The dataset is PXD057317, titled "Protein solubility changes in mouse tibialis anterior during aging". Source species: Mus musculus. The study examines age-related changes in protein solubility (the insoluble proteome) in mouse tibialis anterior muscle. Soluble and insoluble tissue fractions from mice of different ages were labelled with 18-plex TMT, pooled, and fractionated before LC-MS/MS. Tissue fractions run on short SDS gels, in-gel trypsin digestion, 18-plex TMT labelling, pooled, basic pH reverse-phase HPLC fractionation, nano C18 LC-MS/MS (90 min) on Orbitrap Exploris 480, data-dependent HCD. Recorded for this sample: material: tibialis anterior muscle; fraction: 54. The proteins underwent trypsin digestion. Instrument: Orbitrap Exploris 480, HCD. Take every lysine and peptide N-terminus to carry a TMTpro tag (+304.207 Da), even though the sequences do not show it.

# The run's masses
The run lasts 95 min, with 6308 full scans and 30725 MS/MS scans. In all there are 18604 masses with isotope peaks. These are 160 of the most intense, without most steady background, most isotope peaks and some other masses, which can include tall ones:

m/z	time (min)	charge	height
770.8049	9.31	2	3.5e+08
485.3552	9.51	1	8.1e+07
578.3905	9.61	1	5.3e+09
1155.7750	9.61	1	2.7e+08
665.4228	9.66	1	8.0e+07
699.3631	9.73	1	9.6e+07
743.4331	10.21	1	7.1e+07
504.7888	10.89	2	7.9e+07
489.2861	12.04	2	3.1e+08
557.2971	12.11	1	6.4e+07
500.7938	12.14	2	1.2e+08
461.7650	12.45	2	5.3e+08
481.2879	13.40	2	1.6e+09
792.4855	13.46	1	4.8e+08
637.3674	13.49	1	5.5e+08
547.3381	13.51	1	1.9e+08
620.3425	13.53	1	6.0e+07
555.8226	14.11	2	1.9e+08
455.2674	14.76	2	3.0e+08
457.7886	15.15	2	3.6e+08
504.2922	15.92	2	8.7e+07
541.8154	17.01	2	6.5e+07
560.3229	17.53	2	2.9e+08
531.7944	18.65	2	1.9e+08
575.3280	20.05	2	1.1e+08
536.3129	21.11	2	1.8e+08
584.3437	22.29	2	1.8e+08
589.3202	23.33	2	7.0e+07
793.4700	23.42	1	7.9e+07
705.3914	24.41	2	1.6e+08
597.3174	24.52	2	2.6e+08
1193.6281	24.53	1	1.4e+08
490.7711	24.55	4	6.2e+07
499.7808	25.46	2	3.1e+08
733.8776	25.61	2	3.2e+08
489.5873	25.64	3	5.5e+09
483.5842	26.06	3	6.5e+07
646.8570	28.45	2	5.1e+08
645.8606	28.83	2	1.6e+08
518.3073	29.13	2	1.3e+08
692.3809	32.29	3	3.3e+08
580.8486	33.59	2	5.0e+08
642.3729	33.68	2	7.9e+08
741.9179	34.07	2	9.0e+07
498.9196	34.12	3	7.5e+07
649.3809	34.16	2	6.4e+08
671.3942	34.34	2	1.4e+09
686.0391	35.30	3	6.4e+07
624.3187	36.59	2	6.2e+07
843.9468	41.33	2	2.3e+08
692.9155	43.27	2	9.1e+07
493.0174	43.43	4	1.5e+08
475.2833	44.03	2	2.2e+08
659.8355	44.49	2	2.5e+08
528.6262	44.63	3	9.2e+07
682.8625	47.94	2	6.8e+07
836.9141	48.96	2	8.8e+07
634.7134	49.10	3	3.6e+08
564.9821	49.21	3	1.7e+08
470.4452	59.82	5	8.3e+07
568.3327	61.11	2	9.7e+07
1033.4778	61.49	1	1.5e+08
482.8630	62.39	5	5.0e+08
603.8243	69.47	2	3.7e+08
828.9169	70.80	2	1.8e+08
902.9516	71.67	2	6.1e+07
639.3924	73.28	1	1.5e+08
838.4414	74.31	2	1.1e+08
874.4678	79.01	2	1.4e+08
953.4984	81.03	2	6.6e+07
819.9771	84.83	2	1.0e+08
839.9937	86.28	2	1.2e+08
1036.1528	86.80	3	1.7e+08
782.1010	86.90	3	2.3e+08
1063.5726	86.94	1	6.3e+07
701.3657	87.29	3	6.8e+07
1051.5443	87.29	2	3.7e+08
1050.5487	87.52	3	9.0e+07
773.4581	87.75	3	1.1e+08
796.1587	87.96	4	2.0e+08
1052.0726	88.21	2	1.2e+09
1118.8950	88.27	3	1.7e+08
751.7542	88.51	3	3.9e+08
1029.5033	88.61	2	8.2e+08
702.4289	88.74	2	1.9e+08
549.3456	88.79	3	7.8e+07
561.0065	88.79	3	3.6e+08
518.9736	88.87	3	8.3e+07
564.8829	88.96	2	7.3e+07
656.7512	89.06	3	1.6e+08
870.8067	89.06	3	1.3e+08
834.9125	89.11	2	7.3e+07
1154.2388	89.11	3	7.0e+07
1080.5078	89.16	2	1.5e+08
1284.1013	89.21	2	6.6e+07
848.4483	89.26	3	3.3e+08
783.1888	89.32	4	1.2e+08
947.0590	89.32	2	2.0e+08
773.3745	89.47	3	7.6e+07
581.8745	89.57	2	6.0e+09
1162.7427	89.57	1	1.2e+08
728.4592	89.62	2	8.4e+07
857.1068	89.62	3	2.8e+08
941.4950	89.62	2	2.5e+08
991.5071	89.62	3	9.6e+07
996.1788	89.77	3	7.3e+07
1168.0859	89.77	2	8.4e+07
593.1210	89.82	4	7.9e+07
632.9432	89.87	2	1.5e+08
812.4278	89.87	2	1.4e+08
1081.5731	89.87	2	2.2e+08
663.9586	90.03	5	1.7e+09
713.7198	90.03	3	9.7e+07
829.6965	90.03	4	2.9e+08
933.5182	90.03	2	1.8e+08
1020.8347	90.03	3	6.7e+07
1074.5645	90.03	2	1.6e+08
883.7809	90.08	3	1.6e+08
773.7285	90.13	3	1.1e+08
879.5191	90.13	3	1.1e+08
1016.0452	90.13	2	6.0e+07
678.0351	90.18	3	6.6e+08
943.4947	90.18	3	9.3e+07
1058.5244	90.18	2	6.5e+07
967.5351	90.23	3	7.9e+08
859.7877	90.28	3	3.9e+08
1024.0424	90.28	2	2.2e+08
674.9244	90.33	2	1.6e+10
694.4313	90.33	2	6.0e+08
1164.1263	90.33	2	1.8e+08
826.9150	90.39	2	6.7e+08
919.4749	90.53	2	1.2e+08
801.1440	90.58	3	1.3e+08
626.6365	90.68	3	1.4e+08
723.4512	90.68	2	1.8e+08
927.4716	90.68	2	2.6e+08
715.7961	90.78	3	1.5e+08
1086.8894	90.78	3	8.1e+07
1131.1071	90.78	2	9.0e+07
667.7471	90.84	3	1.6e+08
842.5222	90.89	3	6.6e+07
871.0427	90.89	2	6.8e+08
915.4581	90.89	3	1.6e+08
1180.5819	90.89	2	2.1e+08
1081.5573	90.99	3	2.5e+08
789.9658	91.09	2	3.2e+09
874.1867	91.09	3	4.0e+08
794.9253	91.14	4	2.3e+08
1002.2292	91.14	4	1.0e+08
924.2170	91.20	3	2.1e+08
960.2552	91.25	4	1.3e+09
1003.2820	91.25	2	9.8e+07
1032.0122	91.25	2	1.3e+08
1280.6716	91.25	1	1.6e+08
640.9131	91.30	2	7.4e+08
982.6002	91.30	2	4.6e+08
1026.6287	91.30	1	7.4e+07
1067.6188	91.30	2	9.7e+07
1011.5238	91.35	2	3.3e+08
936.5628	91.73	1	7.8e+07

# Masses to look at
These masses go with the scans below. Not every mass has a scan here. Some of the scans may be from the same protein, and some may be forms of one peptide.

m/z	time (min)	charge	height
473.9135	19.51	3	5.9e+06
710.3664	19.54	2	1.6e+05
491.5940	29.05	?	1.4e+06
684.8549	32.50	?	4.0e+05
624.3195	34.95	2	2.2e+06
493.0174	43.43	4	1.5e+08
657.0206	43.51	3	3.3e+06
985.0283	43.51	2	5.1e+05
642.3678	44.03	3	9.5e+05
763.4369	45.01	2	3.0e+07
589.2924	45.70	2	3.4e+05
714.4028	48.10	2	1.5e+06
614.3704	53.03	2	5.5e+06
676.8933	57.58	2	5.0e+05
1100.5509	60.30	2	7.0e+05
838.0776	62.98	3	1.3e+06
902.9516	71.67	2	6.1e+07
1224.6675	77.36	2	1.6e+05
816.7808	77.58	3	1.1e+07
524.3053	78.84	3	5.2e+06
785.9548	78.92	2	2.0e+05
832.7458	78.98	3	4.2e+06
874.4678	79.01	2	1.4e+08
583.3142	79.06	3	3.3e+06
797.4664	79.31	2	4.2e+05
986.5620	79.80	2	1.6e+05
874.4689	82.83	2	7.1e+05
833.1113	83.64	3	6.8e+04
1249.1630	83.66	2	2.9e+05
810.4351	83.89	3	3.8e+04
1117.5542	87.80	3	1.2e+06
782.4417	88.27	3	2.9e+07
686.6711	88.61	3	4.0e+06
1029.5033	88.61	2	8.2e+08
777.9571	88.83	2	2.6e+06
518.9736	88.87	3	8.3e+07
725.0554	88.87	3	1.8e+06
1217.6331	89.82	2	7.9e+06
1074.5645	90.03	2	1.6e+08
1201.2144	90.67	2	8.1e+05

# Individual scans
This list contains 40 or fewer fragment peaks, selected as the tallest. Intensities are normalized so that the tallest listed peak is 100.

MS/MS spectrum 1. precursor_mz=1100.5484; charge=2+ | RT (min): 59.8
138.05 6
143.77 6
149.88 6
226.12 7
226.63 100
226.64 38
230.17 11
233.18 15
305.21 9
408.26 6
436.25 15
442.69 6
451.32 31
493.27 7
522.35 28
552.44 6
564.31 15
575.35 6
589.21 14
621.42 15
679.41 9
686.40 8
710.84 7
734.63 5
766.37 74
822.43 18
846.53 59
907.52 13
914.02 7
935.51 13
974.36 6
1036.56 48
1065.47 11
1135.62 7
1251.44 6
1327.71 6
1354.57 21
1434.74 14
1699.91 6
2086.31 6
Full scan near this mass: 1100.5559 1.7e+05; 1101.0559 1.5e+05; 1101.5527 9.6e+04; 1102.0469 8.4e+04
What each peak is: internal PQ (226.12) | cleaved tag (305.21) | a1 (408.26) | b1 (436.25) | y1 (451.32) | b2 (493.27) | y2 (522.35) | b3 (564.31) | internal PSDSSD (589.21) | y3 (621.42) | b5 (766.37) | y5 (846.53) | b8 (1065.47) | y8 (1135.62) | b11 (1354.57) | y11 (1434.74)
Proposed peptides:
* MGASDPSDSSDPQVAK (99%)
Source protein: Titin (Ttn, A2ASS6)

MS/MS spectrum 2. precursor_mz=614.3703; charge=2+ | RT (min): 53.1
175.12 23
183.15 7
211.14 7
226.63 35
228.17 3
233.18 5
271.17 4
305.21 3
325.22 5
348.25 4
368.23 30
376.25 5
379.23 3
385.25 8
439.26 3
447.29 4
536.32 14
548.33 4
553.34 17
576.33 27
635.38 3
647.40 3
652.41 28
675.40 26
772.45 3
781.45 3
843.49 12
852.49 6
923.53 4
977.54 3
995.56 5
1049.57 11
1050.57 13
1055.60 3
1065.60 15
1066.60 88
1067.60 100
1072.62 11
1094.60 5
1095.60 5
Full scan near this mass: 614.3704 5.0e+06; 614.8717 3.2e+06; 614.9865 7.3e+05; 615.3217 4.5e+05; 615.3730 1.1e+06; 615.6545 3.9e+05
What each peak is: y1 (175.12) | internal PI-CO (183.15) | internal PI (211.14) | y2-NH3 (271.17) | cleaved tag (305.21) | a1 (348.25) | y3-NH3 (368.23) | b1 (376.25) | internal PAPI (379.23) | y3 (385.25) | y4-NH3 (439.26) | b2 (447.29) | y5-NH3 (536.32) | a3 (548.33) | y5 (553.34) | b3 (576.33) | y6-NH3 (635.38) | a4 (647.40) | y6 (652.41) | b4 (675.40) | b5 (772.45) | y7 (781.45) | b6 (843.49) | y8 (852.49)
Proposed peptides:
* AAEVPAPIR (99%)
Source protein: Titin (Ttn, A2ASS6)

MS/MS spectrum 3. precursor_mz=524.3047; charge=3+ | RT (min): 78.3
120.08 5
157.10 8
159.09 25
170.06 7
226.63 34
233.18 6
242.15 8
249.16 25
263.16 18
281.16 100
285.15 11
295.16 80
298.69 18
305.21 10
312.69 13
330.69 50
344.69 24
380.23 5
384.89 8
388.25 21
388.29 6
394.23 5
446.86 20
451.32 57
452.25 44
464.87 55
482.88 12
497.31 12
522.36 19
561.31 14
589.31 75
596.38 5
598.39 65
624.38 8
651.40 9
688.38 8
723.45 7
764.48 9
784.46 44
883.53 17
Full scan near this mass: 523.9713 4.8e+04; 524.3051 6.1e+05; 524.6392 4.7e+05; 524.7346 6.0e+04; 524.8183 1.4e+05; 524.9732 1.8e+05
What each peak is: F immonium (120.08) | W immonium (159.09) | b2 2+ (295.16) | cleaved tag (305.21) | b3 2+ (344.69) | b4 2+ (394.23) | y1 (451.32) | b1 (452.25) | a2 (561.31) | b2 (589.31) | y2 (598.39) | b3-CH4SO (624.38) | b3 (688.38) | b4-CH4SO (723.45) | y3 (784.46) | y4 (883.53)
Proposed peptides:
* M(ox)HVVWFK (99%)
Source protein: Titin (Ttn, A2ASS6)

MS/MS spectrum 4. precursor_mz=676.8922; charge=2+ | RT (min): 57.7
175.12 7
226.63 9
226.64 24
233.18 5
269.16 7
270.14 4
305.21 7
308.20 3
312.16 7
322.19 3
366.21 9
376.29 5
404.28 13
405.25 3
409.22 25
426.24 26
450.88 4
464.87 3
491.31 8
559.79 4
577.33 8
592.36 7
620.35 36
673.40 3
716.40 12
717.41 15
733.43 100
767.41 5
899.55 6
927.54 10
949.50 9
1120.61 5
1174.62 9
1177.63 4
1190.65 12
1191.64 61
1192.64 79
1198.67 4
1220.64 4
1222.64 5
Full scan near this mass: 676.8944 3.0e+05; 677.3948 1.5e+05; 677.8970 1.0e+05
What each peak is: y1 (175.12) | cleaved tag (305.21) | internal PPL (308.20) | y3-NH3 (312.16) | a1 (376.29) | b1 (404.28) | internal PPLP (405.25) | y4-NH3 (409.22) | y4 (426.24) | b2 (491.31) | a3 (592.36) | b3 (620.35) | y7-NH3 (716.40) | b4 (717.41) | y7 (733.43) | a6 (899.55) | b6 (927.54) | y9 (949.50)
Proposed peptides:
* VSEPPLPPGR (99%)
Source protein: Titin (Ttn, A2ASS6)

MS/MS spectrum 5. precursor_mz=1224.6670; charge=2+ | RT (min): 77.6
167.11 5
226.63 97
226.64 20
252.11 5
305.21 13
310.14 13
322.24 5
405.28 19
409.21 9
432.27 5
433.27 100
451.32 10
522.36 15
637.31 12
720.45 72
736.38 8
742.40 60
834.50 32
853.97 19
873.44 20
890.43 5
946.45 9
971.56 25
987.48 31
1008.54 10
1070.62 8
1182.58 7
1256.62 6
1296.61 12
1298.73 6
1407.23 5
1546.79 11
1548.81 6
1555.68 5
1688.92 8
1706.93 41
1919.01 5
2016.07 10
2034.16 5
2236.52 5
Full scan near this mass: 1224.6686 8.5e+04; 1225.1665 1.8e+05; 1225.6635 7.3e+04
What each peak is: internal HN (252.11) | cleaved tag (305.21) | internal PPD (310.14) | a1 (405.28) | internal DPPV (409.21) | b1 (433.27) | y1 (451.32) | y2 (522.36) | internal PPVDVE (637.31) | y4 (720.45) | b4 (742.40) | y5 (834.50) | y13 2+ (853.97) | y6 (971.56) | y16 2+ (1008.54) | y7 (1070.62) | y9 (1298.73) | y13-H2O (1688.92) | y13 (1706.93) | y15 (1919.01) | y16 (2016.07)
Proposed peptides:
* QPPDPPVDVEVHNPTAK (99%)
Source protein: Titin (Ttn, A2ASS6)

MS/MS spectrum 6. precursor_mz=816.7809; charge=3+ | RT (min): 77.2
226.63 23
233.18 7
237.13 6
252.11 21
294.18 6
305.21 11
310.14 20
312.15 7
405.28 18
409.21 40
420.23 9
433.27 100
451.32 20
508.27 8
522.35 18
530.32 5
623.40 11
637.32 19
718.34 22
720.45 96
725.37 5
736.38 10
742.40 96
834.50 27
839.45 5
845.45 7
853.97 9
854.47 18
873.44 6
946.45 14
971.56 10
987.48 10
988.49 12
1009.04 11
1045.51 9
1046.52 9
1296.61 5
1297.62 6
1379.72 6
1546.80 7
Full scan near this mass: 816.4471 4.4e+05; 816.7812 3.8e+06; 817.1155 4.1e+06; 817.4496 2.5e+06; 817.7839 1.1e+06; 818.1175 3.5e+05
The same neutral mass as scan 5, in a different charge state and at about the same time. Shared peaks include scan 5's b1, b4, y1, y2, y4, y5, y6 and y13 2+.
What each peak is: internal VH (237.13) | internal HN (252.11) | internal PPV (294.18) | cleaved tag (305.21) | internal PPD (310.14) | internal PVD (312.15) | a1 (405.28) | internal DPPV (409.21) | b1 (433.27) | y1 (451.32) | internal PPVDV (508.27) | y2 (522.35) | b2 (530.32) | y3 (623.40) | internal PPVDVE (637.32) | y4 (720.45) | b4-NH3 (725.37) | b4 (742.40) | y5 (834.50) | b5 (839.45) | y13-NH3 2+ (845.45) | y13 2+ (853.97) | y13 2+ isotope (854.47) | y6 (971.56)
Proposed peptides:
* QPPDPPVDVEVHNPTAK (99%)
Source protein: Titin (Ttn, A2ASS6)

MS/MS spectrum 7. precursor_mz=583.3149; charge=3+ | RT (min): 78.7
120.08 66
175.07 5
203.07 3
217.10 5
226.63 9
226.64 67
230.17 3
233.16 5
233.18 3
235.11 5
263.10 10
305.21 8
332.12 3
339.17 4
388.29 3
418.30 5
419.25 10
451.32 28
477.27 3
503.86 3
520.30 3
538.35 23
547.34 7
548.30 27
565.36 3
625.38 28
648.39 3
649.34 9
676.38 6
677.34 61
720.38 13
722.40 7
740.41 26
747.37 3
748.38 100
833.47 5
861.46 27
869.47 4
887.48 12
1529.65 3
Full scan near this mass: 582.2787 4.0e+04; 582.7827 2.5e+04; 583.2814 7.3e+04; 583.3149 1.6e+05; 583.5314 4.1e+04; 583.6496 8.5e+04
What each peak is: F immonium (120.08) | internal SS (175.07) | internal DS (203.07) | internal FD-CO (235.11) | internal FD (263.10) | cleaved tag (305.21) | b1 (419.25) | y1 (451.32) | a2 (520.30) | y2 (538.35) | b2 (548.30) | y3 (625.38) | a3 (649.34) | b3 (677.34) | a4 (720.38) | y4-H2O (722.40) | y4 (740.41) | b4 (748.38) | a5 (833.47) | b5 (861.46) | y5-H2O (869.47) | y5 (887.48)
Proposed peptides:
* NEEAIFDSSK (99%)
Source protein: Titin (Ttn, A2ASS6)

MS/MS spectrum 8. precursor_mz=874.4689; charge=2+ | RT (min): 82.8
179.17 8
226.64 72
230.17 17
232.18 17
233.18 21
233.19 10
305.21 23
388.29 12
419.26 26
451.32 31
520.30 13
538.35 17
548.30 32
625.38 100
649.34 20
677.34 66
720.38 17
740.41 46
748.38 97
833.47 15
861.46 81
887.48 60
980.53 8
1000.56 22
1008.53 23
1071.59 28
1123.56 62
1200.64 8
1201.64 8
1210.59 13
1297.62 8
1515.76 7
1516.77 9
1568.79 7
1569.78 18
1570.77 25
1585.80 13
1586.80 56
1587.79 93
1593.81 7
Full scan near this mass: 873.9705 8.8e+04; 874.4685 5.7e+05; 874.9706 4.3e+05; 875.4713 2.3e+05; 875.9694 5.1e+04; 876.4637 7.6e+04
Same neutral mass as scan 7, in a different charge state, but 4 min later. The peaks in common include scan 7's b3, b4, b5, y1, y2, y3, y4 and y5.
What each peak is: cleaved tag (305.21) | b1 (419.26) | y1 (451.32) | a2 (520.30) | y2 (538.35) | b2 (548.30) | y3 (625.38) | a3 (649.34) | b3 (677.34) | a4 (720.38) | y4 (740.41) | b4 (748.38) | a5 (833.47) | b5 (861.46) | y5 (887.48) | a6 (980.53) | y6 (1000.56) | b6 (1008.53) | y7 (1071.59) | b7 (1123.56) | y8 (1200.64) | y8 isotope (1201.64) | b8 (1210.59) | b9 (1297.62)
Proposed peptides:
* NEEAIFDSSK (99%)
Source protein: Titin (Ttn, A2ASS6)

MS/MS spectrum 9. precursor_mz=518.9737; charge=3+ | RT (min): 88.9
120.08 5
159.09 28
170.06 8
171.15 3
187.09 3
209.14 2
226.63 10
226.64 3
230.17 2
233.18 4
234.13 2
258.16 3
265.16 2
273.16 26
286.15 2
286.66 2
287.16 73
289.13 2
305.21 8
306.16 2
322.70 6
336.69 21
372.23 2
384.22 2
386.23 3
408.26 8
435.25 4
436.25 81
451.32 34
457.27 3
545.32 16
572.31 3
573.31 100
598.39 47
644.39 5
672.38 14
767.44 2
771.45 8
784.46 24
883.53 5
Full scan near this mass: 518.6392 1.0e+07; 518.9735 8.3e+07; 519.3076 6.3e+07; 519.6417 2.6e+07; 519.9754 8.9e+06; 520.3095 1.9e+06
Compared with scan 3, this peptide measures about 15.99 Da lighter. Shared peaks include scan 3's y1, y2, y3 and y4. Shifted by that mass, divided by the ion's charge: scan 3's b1 to 436.25, b2 to 573.31, b2 2+ to 287.16, b3 to 672.38, b3 2+ to 336.69.
What each peak is: F immonium (120.08) | W immonium (159.09) | internal VW-CO (258.16) | internal VW (286.15) | b2 2+ (287.16) | cleaved tag (305.21) | b3 2+ (336.69) | y3-NH3 2+ (384.22) | b4 2+ (386.23) | a1 (408.26) | b1 (436.25) | y1 (451.32) | a2 (545.32) | b2 (573.31) | y2 (598.39) | a3 (644.39) | b3 (672.38) | y3-NH3 (767.44) | b4 (771.45) | y3 (784.46) | y4 (883.53)
Proposed peptides:
* MHVVWFK (99%)
Source protein: Titin (Ttn, A2ASS6)

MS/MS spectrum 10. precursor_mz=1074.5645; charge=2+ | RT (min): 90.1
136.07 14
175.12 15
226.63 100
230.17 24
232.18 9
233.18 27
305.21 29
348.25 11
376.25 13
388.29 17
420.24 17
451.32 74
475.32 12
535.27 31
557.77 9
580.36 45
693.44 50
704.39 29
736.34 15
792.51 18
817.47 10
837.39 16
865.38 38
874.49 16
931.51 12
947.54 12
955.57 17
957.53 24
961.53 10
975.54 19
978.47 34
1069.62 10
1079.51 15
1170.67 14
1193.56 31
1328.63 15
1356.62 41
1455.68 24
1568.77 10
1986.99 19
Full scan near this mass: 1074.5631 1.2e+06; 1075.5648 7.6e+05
What each peak is: Y immonium (136.07) | cleaved tag (305.21) | b1 (420.24) | y1 (451.32) | b2 (535.27) | y2 (580.36) | y3 (693.44) | b5 (736.34) | y4 (792.51) | a6 (837.39) | b6 (865.38) | y5 (955.57) | b7 (978.47) | y6 (1069.62) | b8 (1079.51) | y7 (1170.67) | b9 (1193.56) | a10 (1328.63) | b10 (1356.62) | b11 (1455.68) | b12 (1568.77)
Proposed peptides:
* DDGGSEITNYVLEK (99%)
Source protein: Titin (Ttn, A2ASS6)

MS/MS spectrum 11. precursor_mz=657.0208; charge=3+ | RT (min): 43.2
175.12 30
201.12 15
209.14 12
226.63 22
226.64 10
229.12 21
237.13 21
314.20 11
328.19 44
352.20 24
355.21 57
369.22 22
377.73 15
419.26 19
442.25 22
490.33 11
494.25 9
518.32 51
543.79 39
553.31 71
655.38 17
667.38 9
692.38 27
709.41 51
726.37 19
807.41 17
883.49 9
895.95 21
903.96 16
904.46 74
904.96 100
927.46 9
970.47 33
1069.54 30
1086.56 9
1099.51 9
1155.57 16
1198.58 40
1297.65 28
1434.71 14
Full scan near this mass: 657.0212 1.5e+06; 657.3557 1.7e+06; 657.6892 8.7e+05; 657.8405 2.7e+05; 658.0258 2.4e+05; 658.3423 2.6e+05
What each peak is: y1 (175.12) | internal VE-CO (201.12) | internal VH-CO (209.14) | internal VE (229.12) | internal VH (237.13) | b3 2+ (328.19) | y3-NH3 (352.20) | y6 2+ (355.21) | y3 (369.22) | b4 2+ (377.73) | b1 (419.26) | b5 2+ (442.25) | a2 (490.33) | y8 2+ (494.25) | b2 (518.32) | y9 2+ (543.79) | y5 (553.31) | b3 (655.38) | y6-NH3 (692.38) | y6 (709.41) | y12 2+ (726.37) | y7-NH3 (807.41) | b5 (883.49) | y8-NH3 (970.47) | y9-NH3 (1069.54) | y9 (1086.56) | y10-NH3 (1198.58) | y11-NH3 (1297.65) | y12-NH3 (1434.71)
Proposed peptides:
* NVHVEVYDRPSPPR (99%)
Source protein: Titin (Ttn, A2ASS6)

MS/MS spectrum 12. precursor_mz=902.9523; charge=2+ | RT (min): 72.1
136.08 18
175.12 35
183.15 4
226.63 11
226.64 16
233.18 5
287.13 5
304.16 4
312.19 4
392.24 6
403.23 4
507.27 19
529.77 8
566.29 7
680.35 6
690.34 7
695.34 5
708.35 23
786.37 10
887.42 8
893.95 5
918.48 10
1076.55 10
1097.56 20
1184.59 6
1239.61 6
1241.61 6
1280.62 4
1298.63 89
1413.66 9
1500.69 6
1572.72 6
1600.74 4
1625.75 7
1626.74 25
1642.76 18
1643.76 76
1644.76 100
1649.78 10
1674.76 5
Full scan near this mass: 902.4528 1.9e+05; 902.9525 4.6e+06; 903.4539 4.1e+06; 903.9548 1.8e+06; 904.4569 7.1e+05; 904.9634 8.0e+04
What each peak is: Y immonium (136.08) | y1 (175.12) | y2-NH3 (287.13) | y2 (304.16) | internal PIT (312.19) | b1 (392.24) | y3 (403.23) | b2 (507.27) | y4 (566.29) | a5 (680.35) | b5-H2O (690.34) | internal PITGYY (695.34) | b5 (708.35) | y6 (786.37) | y7 (887.42) | precursor-H2O 2+ (893.95) | b7 (918.48) | b9 (1076.55) | y9 (1097.56) | y10 (1184.59) | b10 (1239.61) | y11 (1241.61) | y12-H2O (1280.62) | y12 (1298.63) | y13 (1413.66)
Proposed peptides:
* SDGGSPITGYYVER (99%)
Source protein: Titin (Ttn, A2ASS6)

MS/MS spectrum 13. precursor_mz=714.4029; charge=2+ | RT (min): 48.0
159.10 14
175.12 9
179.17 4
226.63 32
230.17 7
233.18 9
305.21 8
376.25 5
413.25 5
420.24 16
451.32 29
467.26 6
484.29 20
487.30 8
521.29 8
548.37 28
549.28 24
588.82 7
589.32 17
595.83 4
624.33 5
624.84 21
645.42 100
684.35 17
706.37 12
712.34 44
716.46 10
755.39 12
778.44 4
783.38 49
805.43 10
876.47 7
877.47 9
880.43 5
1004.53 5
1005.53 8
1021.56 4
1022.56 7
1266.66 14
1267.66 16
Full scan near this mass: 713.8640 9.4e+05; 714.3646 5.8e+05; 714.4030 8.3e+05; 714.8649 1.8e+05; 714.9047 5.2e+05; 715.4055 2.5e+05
What each peak is: cleaved tag (305.21) | b1 (420.24) | y1 (451.32) | a2 (521.29) | y2 (548.37) | b2 (549.28) | y3 (645.42) | a3 (684.35) | b3 (712.34) | y4 (716.46) | a4 (755.39) | b4 (783.38) | b5 (880.43)
Proposed peptides:
* DEYAPPK (99%)
Source protein: Titin (Ttn, A2ASS6)

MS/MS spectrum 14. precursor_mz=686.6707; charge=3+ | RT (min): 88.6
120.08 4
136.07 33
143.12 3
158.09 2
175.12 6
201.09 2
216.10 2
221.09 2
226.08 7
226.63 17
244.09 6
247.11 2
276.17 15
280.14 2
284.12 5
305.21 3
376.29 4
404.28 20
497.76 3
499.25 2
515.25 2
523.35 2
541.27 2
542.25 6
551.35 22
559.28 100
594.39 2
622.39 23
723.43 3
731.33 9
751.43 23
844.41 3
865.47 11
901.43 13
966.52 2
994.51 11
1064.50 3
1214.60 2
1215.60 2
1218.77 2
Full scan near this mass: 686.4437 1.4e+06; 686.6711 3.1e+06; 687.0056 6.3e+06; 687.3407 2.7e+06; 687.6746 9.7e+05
What each peak is: F immonium (120.08) | Y immonium (136.07) | y1-NH3 (158.09) | y1 (175.12) | internal AE (201.09) | internal EN-CO (216.10) | internal YG (221.09) | internal EN-H2O (226.08) | internal EN (244.09) | y2 (276.17) | y5 2+ (280.14) | internal PGE (284.12) | cleaved tag (305.21) | a1 (376.29) | b1 (404.28) | a2 (523.35) | y5-H2O (541.27) | y5-NH3 (542.25) | b2 (551.35) | y5 (559.28) | a3 (594.39) | b3 (622.39) | a4 (723.43) | y7 (731.33) | b4 (751.43) | y8 (844.41) | b5 (865.47) | y9 (901.43) | a6 (966.52) | b6 (994.51) | y10 (1064.50) | b8 (1214.60) | b8 isotope (1215.60)
Proposed peptides:
* VFAENEYGIGDPGETR (99%)
Source protein: Titin (Ttn, A2ASS6)

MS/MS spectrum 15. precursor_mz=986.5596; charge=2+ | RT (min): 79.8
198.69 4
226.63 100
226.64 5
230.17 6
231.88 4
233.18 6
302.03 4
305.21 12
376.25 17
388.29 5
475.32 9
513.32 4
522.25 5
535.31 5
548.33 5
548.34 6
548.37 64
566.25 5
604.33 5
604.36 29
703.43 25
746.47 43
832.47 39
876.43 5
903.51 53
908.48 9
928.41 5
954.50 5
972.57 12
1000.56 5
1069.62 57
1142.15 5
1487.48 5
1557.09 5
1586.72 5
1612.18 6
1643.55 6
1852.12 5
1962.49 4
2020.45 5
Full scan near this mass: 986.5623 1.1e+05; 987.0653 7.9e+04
What each peak is: cleaved tag (305.21) | b1 (376.25) | b2 (475.32) | internal PPEPT (522.25) | y7 2+ (535.31) | y2 (548.37) | b3 (604.36) | b4 (703.43) | y4 (746.47) | b5 (832.47) | b6 (903.51) | y6 (972.57) | b7 (1000.56) | y7 (1069.62)
Proposed peptides:
* AVEVEAPPEPTPK (99%)
Source protein: Titin (Ttn, A2ASS6)

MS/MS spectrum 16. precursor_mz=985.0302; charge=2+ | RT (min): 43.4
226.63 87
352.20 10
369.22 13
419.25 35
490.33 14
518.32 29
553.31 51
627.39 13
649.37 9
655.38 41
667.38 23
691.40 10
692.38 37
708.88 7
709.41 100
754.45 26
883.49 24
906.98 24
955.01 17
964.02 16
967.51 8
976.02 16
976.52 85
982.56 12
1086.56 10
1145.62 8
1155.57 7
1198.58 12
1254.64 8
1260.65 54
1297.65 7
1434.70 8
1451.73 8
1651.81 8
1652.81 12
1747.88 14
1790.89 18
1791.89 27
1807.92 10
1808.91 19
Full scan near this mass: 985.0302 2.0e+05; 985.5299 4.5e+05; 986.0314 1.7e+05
Same neutral mass as scan 11, in a different charge state and at about the same time. Shared peaks include that scan's b1, b2, b3, b5, y3, y5, y6 and y9.
What each peak is: y3-NH3 (352.20) | y3 (369.22) | b1 (419.25) | a2 (490.33) | b2 (518.32) | y5 (553.31) | a3 (627.39) | b3 (655.38) | y6-H2O (691.40) | y6-NH3 (692.38) | b9 2+ (708.88) | y6 (709.41) | b4 (754.45) | b5 (883.49) | precursor-H2O 2+ (976.02) | precursor-NH3 2+ (976.52) | b6 (982.56) | y9 (1086.56) | b7 (1145.62) | y10-NH3 (1198.58) | b8 (1260.65) | y11-NH3 (1297.65) | y12-NH3 (1434.70) | y12 (1451.73)
Proposed peptides:
* NVHVEVYDRPSPPR (99%)
Source protein: Titin (Ttn, A2ASS6)

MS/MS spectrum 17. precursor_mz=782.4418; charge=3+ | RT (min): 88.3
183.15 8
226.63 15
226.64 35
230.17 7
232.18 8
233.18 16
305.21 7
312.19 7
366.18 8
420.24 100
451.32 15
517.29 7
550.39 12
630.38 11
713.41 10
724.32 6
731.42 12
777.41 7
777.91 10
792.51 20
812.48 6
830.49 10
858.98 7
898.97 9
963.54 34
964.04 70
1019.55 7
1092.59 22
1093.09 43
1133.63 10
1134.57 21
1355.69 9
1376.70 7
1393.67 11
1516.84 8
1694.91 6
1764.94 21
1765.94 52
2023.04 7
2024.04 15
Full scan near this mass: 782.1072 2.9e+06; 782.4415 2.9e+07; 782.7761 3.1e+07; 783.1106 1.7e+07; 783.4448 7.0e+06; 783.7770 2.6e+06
What each peak is: cleaved tag (305.21) | internal PIT (312.19) | b1 (420.24) | y1 (451.32) | b2 (517.29) | y2 (550.39) | b3 (630.38) | b4-H2O (713.41) | internal PERPED (724.32) | b4 (731.42) | b11 2+ (777.41) | b11 2+ isotope (777.91) | y4 (792.51) | b5-H2O (812.48) | b5 (830.49) | y14 2+ (963.54) | y14 2+ isotope (964.04) | y6-NH3 (1019.55) | y7 (1133.63)
Proposed peptides:
* DPITVPERPEDLEVK (99%)
Source protein: Titin (Ttn, A2ASS6)

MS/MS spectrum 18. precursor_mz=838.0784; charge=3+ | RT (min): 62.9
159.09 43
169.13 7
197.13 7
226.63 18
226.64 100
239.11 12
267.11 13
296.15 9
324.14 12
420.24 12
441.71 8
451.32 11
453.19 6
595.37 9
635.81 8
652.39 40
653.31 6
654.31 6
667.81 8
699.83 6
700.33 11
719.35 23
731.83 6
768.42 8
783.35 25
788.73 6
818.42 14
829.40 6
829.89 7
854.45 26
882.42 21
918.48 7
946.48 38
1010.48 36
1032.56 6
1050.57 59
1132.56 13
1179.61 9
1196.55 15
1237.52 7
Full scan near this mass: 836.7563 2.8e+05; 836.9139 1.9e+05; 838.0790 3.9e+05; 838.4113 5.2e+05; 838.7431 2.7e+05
What each peak is: W immonium (159.09) | internal PV-CO (169.13) | internal PV (197.13) | internal HE-CO (239.11) | internal HE (267.11) | internal WH-CO (296.15) | internal WH (324.14) | b1 (420.24) | y1 (451.32) | internal WHE (453.19) | y3 (595.37) | y4 (652.39) | b3 (654.31) | b4-CH4SO (719.35) | b9 2+ (731.83) | b4 (783.35) | b5-CH4SO (818.42) | b11 2+ (829.89) | y6 (854.45) | b5 (882.42) | b6-CH4SO (946.48) | b6 (1010.48) | y8-H2O (1032.56) | y8 (1050.57) | b7-CH4SO (1132.56) | y9 (1179.61) | b7 (1196.55)
Proposed peptides:
* DSM(ox)EVQWHEPVSDGGSK (99%)
Source protein: Titin (Ttn, A2ASS6)

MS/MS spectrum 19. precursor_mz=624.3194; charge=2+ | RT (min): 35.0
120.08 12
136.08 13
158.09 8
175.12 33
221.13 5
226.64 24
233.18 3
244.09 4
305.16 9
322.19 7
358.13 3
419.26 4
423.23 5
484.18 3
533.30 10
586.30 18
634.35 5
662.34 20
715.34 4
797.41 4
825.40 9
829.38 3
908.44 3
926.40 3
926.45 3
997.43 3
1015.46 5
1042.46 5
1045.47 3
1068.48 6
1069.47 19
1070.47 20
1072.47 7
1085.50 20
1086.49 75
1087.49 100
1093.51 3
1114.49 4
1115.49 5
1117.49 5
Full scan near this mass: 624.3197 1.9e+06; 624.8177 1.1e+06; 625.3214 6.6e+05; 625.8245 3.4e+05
What each peak is: F immonium (120.08) | Y immonium (136.08) | y1-NH3 (158.09) | y1 (175.12) | y2-NH3 (305.16) | y2 (322.19) | b1 (419.26) | y3 (423.23) | b2 (533.30) | y4 (586.30) | a3 (634.35) | b3 (662.34) | y5 (715.34) | a4 (797.41) | b4 (825.40) | y6 (829.38) | b5-H2O (908.44) | b5 (926.45)
Proposed peptides:
* NNEYTFR (99%)
Source protein: Titin (Ttn, A2ASS6)

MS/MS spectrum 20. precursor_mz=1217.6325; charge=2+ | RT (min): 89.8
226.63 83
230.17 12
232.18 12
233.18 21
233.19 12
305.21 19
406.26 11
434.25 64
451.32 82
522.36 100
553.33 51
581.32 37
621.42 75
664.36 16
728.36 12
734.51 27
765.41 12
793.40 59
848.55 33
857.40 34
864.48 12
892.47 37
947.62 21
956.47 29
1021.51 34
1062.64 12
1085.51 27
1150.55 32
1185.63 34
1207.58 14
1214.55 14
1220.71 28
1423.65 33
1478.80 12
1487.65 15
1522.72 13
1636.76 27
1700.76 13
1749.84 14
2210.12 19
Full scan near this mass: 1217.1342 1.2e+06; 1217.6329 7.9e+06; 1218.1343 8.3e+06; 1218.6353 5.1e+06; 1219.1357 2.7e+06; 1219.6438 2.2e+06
What each peak is: cleaved tag (305.21) | a1 (406.26) | b1 (434.25) | y1 (451.32) | y2 (522.36) | a2 (553.33) | b2 (581.32) | y3 (621.42) | b3-CH4SO (664.36) | b3 (728.36) | y4 (734.51) | b4-CH4SO (793.40) | y5 (848.55) | b4 (857.40) | b5-CH4SO (892.47) | y6 (947.62) | b5 (956.47) | b6-CH4SO (1021.51) | y7 (1062.64) | b6 (1085.51) | b7-CH4SO (1150.55) | precursor-CH4SO 2+ (1185.63) | b8-CH4SO (1207.58) | b7 (1214.55) | y9 (1220.71) | b10-CH4SO (1423.65) | y11 (1478.80) | b10 (1487.65) | b11-CH4SO (1522.72) | b12-CH4SO (1636.76) | b12 (1700.76) | b13-CH4SO (1749.84)
Proposed peptides:
* EFM(ox)EVEEGTDVNIVAK (99%)
Source protein: Titin (Ttn, A2ASS6)

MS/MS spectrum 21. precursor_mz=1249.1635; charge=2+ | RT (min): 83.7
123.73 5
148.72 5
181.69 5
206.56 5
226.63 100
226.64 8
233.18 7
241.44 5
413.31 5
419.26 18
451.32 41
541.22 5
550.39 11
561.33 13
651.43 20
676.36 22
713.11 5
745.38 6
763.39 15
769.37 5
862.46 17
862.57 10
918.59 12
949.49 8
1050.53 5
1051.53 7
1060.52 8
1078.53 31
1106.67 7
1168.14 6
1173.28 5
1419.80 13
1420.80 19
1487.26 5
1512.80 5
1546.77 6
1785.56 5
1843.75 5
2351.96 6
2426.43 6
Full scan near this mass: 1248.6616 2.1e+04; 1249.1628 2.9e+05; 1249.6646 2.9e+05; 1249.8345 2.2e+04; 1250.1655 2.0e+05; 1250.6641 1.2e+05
What each peak is: b1 (419.26) | y1 (451.32) | y2 (550.39) | b3 (561.33) | y3 (651.43) | b4 (676.36) | b5-H2O (745.38) | b5 (763.39) | b6 (862.46) | y6 (918.59) | b7 (949.49) | a8 (1050.53) | b8-H2O (1060.52) | b8 (1078.53) | y8 (1106.67) | y11 (1419.80) | y11 isotope (1420.80)
Proposed peptides:
* NAADSVSEPSESTGPITVK (99%)
Source protein: Titin (Ttn, A2ASS6)

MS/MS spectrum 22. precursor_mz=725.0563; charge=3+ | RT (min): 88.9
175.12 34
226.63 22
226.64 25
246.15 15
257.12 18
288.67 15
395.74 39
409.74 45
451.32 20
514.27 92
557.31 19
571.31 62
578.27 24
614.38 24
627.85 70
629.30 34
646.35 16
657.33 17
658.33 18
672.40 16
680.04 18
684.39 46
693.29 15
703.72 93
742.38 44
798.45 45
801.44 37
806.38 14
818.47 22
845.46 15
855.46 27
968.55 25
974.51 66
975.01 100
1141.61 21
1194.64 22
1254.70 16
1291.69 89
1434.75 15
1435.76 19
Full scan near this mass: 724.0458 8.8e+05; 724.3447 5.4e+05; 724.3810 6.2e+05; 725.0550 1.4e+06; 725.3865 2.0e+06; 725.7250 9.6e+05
What each peak is: y1 (175.12) | y2 (246.15) | b2 2+ (288.67) | b4 2+ (409.74) | y5-CH4SO (514.27) | b7 2+ (571.31) | y5 (578.27) | b8 2+ (627.85) | y6-CH4SO (629.30) | b3-NH3 (672.40) | b9 2+ (684.39) | y6 (693.29) | precursor-CH4SO 3+ (703.72) | y7-CH4SO (742.38) | b11 2+ (798.45) | b4-NH3 (801.44) | y7 (806.38) | b4 (818.47) | y8-CH4SO (855.46) | y9-CH4SO (968.55) | b7 (1141.61) | y11-CH4SO (1194.64) | b8 (1254.70) | y12-CH4SO (1291.69)
Proposed peptides:
* DRLEPPELILDANM(ox)AR (99%)
Source protein: Titin (Ttn, A2ASS6)

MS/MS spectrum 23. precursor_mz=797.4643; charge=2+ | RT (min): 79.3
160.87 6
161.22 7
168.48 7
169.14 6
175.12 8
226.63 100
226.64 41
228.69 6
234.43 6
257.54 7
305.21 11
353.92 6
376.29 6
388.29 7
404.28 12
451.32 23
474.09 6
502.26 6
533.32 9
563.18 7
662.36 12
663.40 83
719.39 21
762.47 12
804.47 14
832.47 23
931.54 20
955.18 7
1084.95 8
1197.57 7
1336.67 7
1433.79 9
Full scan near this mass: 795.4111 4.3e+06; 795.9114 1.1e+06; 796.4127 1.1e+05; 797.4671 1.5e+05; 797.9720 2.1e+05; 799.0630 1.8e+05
What each peak is: cleaved tag (305.21) | a1 (376.29) | b1 (404.28) | y1 (451.32) | b2 (533.32) | b3 (662.36) | y3 (663.40) | b4 (719.39) | y4 (762.47) | a5 (804.47) | b5 (832.47) | b6 (931.54)
Proposed peptides:
* VEEGIVPDK (99%)
Source protein: Titin (Ttn, A2ASS6)

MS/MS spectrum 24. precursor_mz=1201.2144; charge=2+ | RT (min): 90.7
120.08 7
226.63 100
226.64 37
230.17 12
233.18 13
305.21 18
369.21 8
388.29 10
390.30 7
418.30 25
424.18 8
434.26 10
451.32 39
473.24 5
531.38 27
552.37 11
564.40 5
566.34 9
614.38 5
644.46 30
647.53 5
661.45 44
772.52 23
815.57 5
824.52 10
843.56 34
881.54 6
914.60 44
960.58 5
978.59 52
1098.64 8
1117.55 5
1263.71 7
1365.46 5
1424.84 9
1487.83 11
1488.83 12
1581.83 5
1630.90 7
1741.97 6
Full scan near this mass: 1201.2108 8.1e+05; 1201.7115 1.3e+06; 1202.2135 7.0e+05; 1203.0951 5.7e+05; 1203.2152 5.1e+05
What each peak is: F immonium (120.08) | cleaved tag (305.21) | a1 (390.30) | b1 (418.30) | y1 (451.32) | b2 (531.38) | y2 (564.40) | b3 (644.46) | y3 (661.45) | b4 (772.52) | a5 (815.57) | y4 (824.52) | b5 (843.56) | y5 (881.54) | b6 (914.60) | y6 (978.59) | y10 (1487.83) | y10 isotope (1488.83)
Proposed peptides:
* LLLQAAPQFHPGYPLK (99%)
Source protein: Titin (Ttn, A2ASS6)

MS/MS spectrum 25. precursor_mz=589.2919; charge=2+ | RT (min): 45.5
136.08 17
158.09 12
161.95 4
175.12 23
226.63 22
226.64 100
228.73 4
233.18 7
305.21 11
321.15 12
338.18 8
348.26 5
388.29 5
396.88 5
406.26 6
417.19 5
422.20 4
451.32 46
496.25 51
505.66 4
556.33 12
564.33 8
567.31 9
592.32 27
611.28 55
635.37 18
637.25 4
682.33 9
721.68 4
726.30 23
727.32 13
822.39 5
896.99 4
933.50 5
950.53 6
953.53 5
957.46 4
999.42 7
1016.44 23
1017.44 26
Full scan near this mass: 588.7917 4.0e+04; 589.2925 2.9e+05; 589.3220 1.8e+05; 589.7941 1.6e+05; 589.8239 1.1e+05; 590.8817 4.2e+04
What each peak is: Y immonium (136.08) | y1-NH3 (158.09) | y1 (175.12) | cleaved tag (305.21) | y2-NH3 (321.15) | y2 (338.18) | y3-NH3 (422.20) | y4 (496.25) | b2 (567.31) | y5 (611.28) | b3 (682.33) | y6 (726.30) | b5-H2O (822.39)
Proposed peptides:
* FDDGTYR (99%)
Source protein: Titin (Ttn, A2ASS6)

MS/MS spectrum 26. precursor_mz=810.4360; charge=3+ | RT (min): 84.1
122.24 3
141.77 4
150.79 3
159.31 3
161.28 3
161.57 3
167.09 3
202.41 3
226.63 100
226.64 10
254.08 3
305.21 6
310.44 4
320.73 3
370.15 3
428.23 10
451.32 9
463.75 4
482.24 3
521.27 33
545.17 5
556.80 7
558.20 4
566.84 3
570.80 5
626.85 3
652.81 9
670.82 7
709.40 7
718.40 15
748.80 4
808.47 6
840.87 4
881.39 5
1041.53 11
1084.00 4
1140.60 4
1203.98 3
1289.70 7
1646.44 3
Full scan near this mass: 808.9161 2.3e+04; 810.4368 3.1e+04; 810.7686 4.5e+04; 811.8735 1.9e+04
What each peak is: cleaved tag (305.21) | b6 2+ (428.23) | y1 (451.32) | b7 2+ (463.75) | internal PGPVM (482.24) | b8 2+ (521.27) | b9 2+ (570.80) | y3 (709.40) | b5 (718.40) | y4 (808.47) | b8 (1041.53) | b9 (1140.60) | y9 (1289.70)
Proposed peptides:
* AGVGEHADVPGPVMVEEK (90%)
Source protein: Titin (Ttn, A2ASS6)

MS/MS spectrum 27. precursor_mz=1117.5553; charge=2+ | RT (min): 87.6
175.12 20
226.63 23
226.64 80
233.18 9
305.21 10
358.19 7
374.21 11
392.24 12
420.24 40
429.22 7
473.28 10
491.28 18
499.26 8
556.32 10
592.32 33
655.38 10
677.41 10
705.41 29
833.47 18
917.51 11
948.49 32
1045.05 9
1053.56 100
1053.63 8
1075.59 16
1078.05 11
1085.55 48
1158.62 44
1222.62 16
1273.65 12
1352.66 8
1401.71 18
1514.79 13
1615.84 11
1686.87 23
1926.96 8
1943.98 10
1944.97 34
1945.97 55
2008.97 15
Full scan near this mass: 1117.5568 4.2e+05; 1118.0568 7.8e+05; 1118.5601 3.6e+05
What each peak is: y1 (175.12) | cleaved tag (305.21) | y4 (374.21) | a1 (392.24) | b1 (420.24) | y5 (473.28) | b2 (491.28) | y6-CH4SO (556.32) | b3 (592.32) | y7-CH4SO (655.38) | a4 (677.41) | b4 (705.41) | b5 (833.47) | y9-CH4SO (917.51) | b6 (948.49) | y11-CH4SO (1075.59) | precursor-CH4SO 2+ (1085.55) | y12-CH4SO (1222.62) | b10-CH4SO (1352.66)
Proposed peptides:
* DATLQDM(ox)GTYVVM(ox)VGAAR (99%)
Source protein: Titin (Ttn, A2ASS6)

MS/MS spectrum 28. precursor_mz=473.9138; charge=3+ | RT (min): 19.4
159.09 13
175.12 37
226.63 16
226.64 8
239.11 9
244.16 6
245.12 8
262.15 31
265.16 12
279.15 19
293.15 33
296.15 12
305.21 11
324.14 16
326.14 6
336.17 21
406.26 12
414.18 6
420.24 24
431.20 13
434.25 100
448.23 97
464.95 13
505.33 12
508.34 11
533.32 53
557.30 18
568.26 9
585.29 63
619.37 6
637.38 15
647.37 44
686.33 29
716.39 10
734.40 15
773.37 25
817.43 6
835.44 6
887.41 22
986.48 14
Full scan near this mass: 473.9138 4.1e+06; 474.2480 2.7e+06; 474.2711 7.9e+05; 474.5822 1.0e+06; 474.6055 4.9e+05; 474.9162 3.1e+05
What each peak is: W immonium (159.09) | y1 (175.12) | internal TH (239.11) | y2-NH3 (245.12) | y2 (262.15) | y4 2+ (293.15) | internal HW-CO (296.15) | cleaved tag (305.21) | internal HW (324.14) | internal STH (326.14) | a1 (406.26) | y3-NH3 (431.20) | b1 (434.25) | y3 (448.23) | a2 (505.33) | b2 (533.32) | y4-NH3 (568.26) | y4 (585.29) | a3 (619.37) | b3 (647.37) | y5 (686.33) | b4-H2O (716.39) | b4 (734.40) | y6 (773.37) | b5-H2O (817.43) | b5 (835.44) | y7 (887.41) | y8 (986.48)
Proposed peptides:
* EVNSTHWSR (99%)
Source protein: Titin (Ttn, A2ASS6)

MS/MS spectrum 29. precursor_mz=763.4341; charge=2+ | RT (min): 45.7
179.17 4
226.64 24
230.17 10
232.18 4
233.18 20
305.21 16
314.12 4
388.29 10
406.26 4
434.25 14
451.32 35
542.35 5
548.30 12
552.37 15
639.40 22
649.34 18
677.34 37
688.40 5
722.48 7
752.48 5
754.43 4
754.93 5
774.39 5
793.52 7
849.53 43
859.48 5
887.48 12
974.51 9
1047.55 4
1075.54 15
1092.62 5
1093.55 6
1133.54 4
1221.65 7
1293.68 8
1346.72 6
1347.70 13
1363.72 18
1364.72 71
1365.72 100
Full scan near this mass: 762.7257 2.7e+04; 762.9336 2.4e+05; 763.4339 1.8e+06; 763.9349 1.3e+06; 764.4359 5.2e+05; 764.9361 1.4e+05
What each peak is: cleaved tag (305.21) | a1 (406.26) | b1 (434.25) | y1 (451.32) | b2 (548.30) | y2 (552.37) | y3 (639.40) | a3 (649.34) | b3 (677.34) | y4 (752.48) | precursor-H2O 2+ (754.43) | precursor-NH3 2+ (754.93) | b4 (774.39) | y5 (849.53) | a5 (859.48) | b5 (887.48) | b6 (974.51) | y7 (1092.62)
Proposed peptides:
* ENEPLSTK (99%)
Source protein: Titin (Ttn, A2ASS6)

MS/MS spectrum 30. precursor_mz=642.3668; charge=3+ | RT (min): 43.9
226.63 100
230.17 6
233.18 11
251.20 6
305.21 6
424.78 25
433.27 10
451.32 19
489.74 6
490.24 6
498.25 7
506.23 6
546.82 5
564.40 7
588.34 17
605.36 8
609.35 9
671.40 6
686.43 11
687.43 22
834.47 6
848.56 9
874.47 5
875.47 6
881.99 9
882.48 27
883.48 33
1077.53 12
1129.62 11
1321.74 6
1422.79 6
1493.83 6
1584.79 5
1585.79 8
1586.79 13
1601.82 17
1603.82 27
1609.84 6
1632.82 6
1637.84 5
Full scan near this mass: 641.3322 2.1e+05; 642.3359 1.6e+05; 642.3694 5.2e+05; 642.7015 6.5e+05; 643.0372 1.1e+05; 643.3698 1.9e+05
What each peak is: cleaved tag (305.21) | y4 2+ (424.78) | b1 (433.27) | y1 (451.32) | y6 2+ (546.82) | y2 (564.40) | b3 (605.36) | y4 (848.56) | b7 (1077.53)
Proposed peptides:
* QATVEEDQRIK (99%)
Source protein: Titin (Ttn, A2ASS6)

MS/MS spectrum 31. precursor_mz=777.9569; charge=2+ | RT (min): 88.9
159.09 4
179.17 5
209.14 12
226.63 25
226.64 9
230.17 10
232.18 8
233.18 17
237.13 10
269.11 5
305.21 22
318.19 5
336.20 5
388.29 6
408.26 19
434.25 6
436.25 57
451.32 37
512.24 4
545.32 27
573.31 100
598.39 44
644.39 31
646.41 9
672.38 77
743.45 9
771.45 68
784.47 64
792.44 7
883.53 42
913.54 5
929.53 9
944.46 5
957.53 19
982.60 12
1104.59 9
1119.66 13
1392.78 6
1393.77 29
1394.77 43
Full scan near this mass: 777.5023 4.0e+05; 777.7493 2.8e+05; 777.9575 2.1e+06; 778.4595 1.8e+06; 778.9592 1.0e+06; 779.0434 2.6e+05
Same neutral mass as scan 9, at another charge and at about the same time. Shared peaks include scan 9's b1, b2, b3, b4, y1, y2, y3 and y4.
What each peak is: W immonium (159.09) | internal HV-CO (209.14) | internal HV (237.13) | cleaved tag (305.21) | internal HVV (336.20) | a1 (408.26) | b1 (436.25) | y1 (451.32) | a2 (545.32) | b2 (573.31) | y2 (598.39) | a3 (644.39) | b3 (672.38) | a4 (743.45) | b4 (771.45) | y3 (784.47) | y4 (883.53) | a5 (929.53) | b5 (957.53) | y5 (982.60) | b6 (1104.59) | y6 (1119.66)
Proposed peptides:
* MHVVWFK (99%)
Source protein: Titin (Ttn, A2ASS6)

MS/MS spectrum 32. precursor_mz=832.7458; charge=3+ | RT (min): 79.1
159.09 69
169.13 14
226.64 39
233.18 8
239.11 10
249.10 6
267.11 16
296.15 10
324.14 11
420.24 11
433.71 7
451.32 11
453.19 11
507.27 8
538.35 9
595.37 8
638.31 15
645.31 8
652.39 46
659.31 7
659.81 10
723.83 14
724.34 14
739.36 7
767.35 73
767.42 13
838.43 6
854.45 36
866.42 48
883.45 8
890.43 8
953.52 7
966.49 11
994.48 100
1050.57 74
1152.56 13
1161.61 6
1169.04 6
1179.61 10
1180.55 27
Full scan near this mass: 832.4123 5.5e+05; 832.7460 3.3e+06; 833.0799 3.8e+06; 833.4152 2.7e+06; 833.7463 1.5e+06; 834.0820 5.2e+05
Relative to scan 18, the neutral mass is about 16.00 Da lighter. The peaks in common include scan 18's b1, y1, y3, y4, y6, y8 and y9. Shifted by that mass: that scan's b3 to 638.31, b4 to 767.35, b5 to 866.42, b6 to 994.48, b7 to 1180.55.
What each peak is: W immonium (159.09) | internal HE-CO (239.11) | internal HE-H2O (249.10) | internal HE (267.11) | internal WH-CO (296.15) | internal WH (324.14) | b1 (420.24) | y1 (451.32) | internal WHE (453.19) | b2 (507.27) | y2 (538.35) | y3 (595.37) | b3 (638.31) | y4 (652.39) | b8 2+ (659.31) | b8 2+ isotope (659.81) | b9 2+ (723.83) | b9 2+ isotope (724.34) | a4 (739.36) | b4 (767.35) | y5 (767.42) | a5 (838.43) | y6 (854.45) | b5 (866.42) | y7 (953.52) | a6 (966.49) | b6 (994.48) | y8 (1050.57) | a7 (1152.56) | y9-H2O (1161.61) | y9 (1179.61) | b7 (1180.55)
Proposed peptides:
* DSMEVQWHEPVSDGGSK (99%)
Source protein: Titin (Ttn, A2ASS6)

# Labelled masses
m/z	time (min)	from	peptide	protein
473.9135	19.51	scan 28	EVNSTHWSR	Ttn
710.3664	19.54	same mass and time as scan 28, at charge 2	EVNSTHWSR	Ttn
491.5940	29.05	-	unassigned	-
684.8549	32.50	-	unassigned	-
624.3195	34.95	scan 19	NNEYTFR	Ttn
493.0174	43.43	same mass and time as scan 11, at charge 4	NVHVEVYDRPSPPR	Ttn
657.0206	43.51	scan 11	NVHVEVYDRPSPPR	Ttn
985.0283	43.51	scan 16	NVHVEVYDRPSPPR	Ttn
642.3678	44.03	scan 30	QATVEEDQRIK	Ttn
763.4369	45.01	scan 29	ENEPLSTK	Ttn
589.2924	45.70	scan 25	FDDGTYR	Ttn
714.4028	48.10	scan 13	DEYAPPK	Ttn
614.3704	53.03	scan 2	AAEVPAPIR	Ttn
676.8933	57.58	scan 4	VSEPPLPPGR	Ttn
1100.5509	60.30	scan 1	MGASDPSDSSDPQVAK	Ttn
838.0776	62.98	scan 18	DSM(ox)EVQWHEPVSDGGSK	Ttn
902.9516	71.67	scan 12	SDGGSPITGYYVER	Ttn
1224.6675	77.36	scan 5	QPPDPPVDVEVHNPTAK	Ttn
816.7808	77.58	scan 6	QPPDPPVDVEVHNPTAK	Ttn
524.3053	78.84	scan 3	M(ox)HVVWFK	Ttn
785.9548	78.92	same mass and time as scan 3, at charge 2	M(ox)HVVWFK	Ttn
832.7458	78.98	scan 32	DSMEVQWHEPVSDGGSK	Ttn
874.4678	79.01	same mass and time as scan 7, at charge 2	NEEAIFDSSK	Ttn
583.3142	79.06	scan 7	NEEAIFDSSK	Ttn
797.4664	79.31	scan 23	VEEGIVPDK	Ttn
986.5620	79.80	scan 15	AVEVEAPPEPTPK	Ttn
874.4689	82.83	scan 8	NEEAIFDSSK	Ttn
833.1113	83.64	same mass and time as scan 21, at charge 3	NAADSVSEPSESTGPITVK	Ttn
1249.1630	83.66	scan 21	NAADSVSEPSESTGPITVK	Ttn
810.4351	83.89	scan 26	AGVGEHADVPGPVMVEEK	Ttn
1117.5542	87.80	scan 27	DATLQDM(ox)GTYVVM(ox)VGAAR	Ttn
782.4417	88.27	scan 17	DPITVPERPEDLEVK	Ttn
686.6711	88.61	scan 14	VFAENEYGIGDPGETR	Ttn
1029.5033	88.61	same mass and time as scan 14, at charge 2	VFAENEYGIGDPGETR	Ttn
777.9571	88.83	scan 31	MHVVWFK	Ttn
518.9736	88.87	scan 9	MHVVWFK	Ttn
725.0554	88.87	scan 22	DRLEPPELILDANM(ox)AR	Ttn
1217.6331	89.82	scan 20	EFM(ox)EVEEGTDVNIVAK	Ttn
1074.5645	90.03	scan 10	DDGGSEITNYVLEK	Ttn
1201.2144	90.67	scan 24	LLLQAAPQFHPGYPLK	Ttn

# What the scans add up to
- Scans 1, 2, 3, 4, 5, 6, 7, 8, 9, 10, 11, 12, 13, 14, 15, 16, 17, 18, 19, 20, 21, 22, 23, 24, 25, 26, 27, 28, 29, 30, 31 and 32: 26 peptides of Titin (Ttn, A2ASS6). These scans cover residues 12775-12787, 13391-13397, 14401-14418, 14464-14473, 14825-14832, 16135-16143, 16367-16383, 16731-16739, 17278-17291, 17913-17928, 18501-18515, 19000-19015, 19518-19531, 21649-21664, 21891-21904, 24144-24160, 24708-24725, 27081-27090, 27552-27570, 27952-27967, 29248-29256, 30828-30834, 30996-31002, 32409-32424, 33423-33429 and 33770-33780 of its 35213 residues.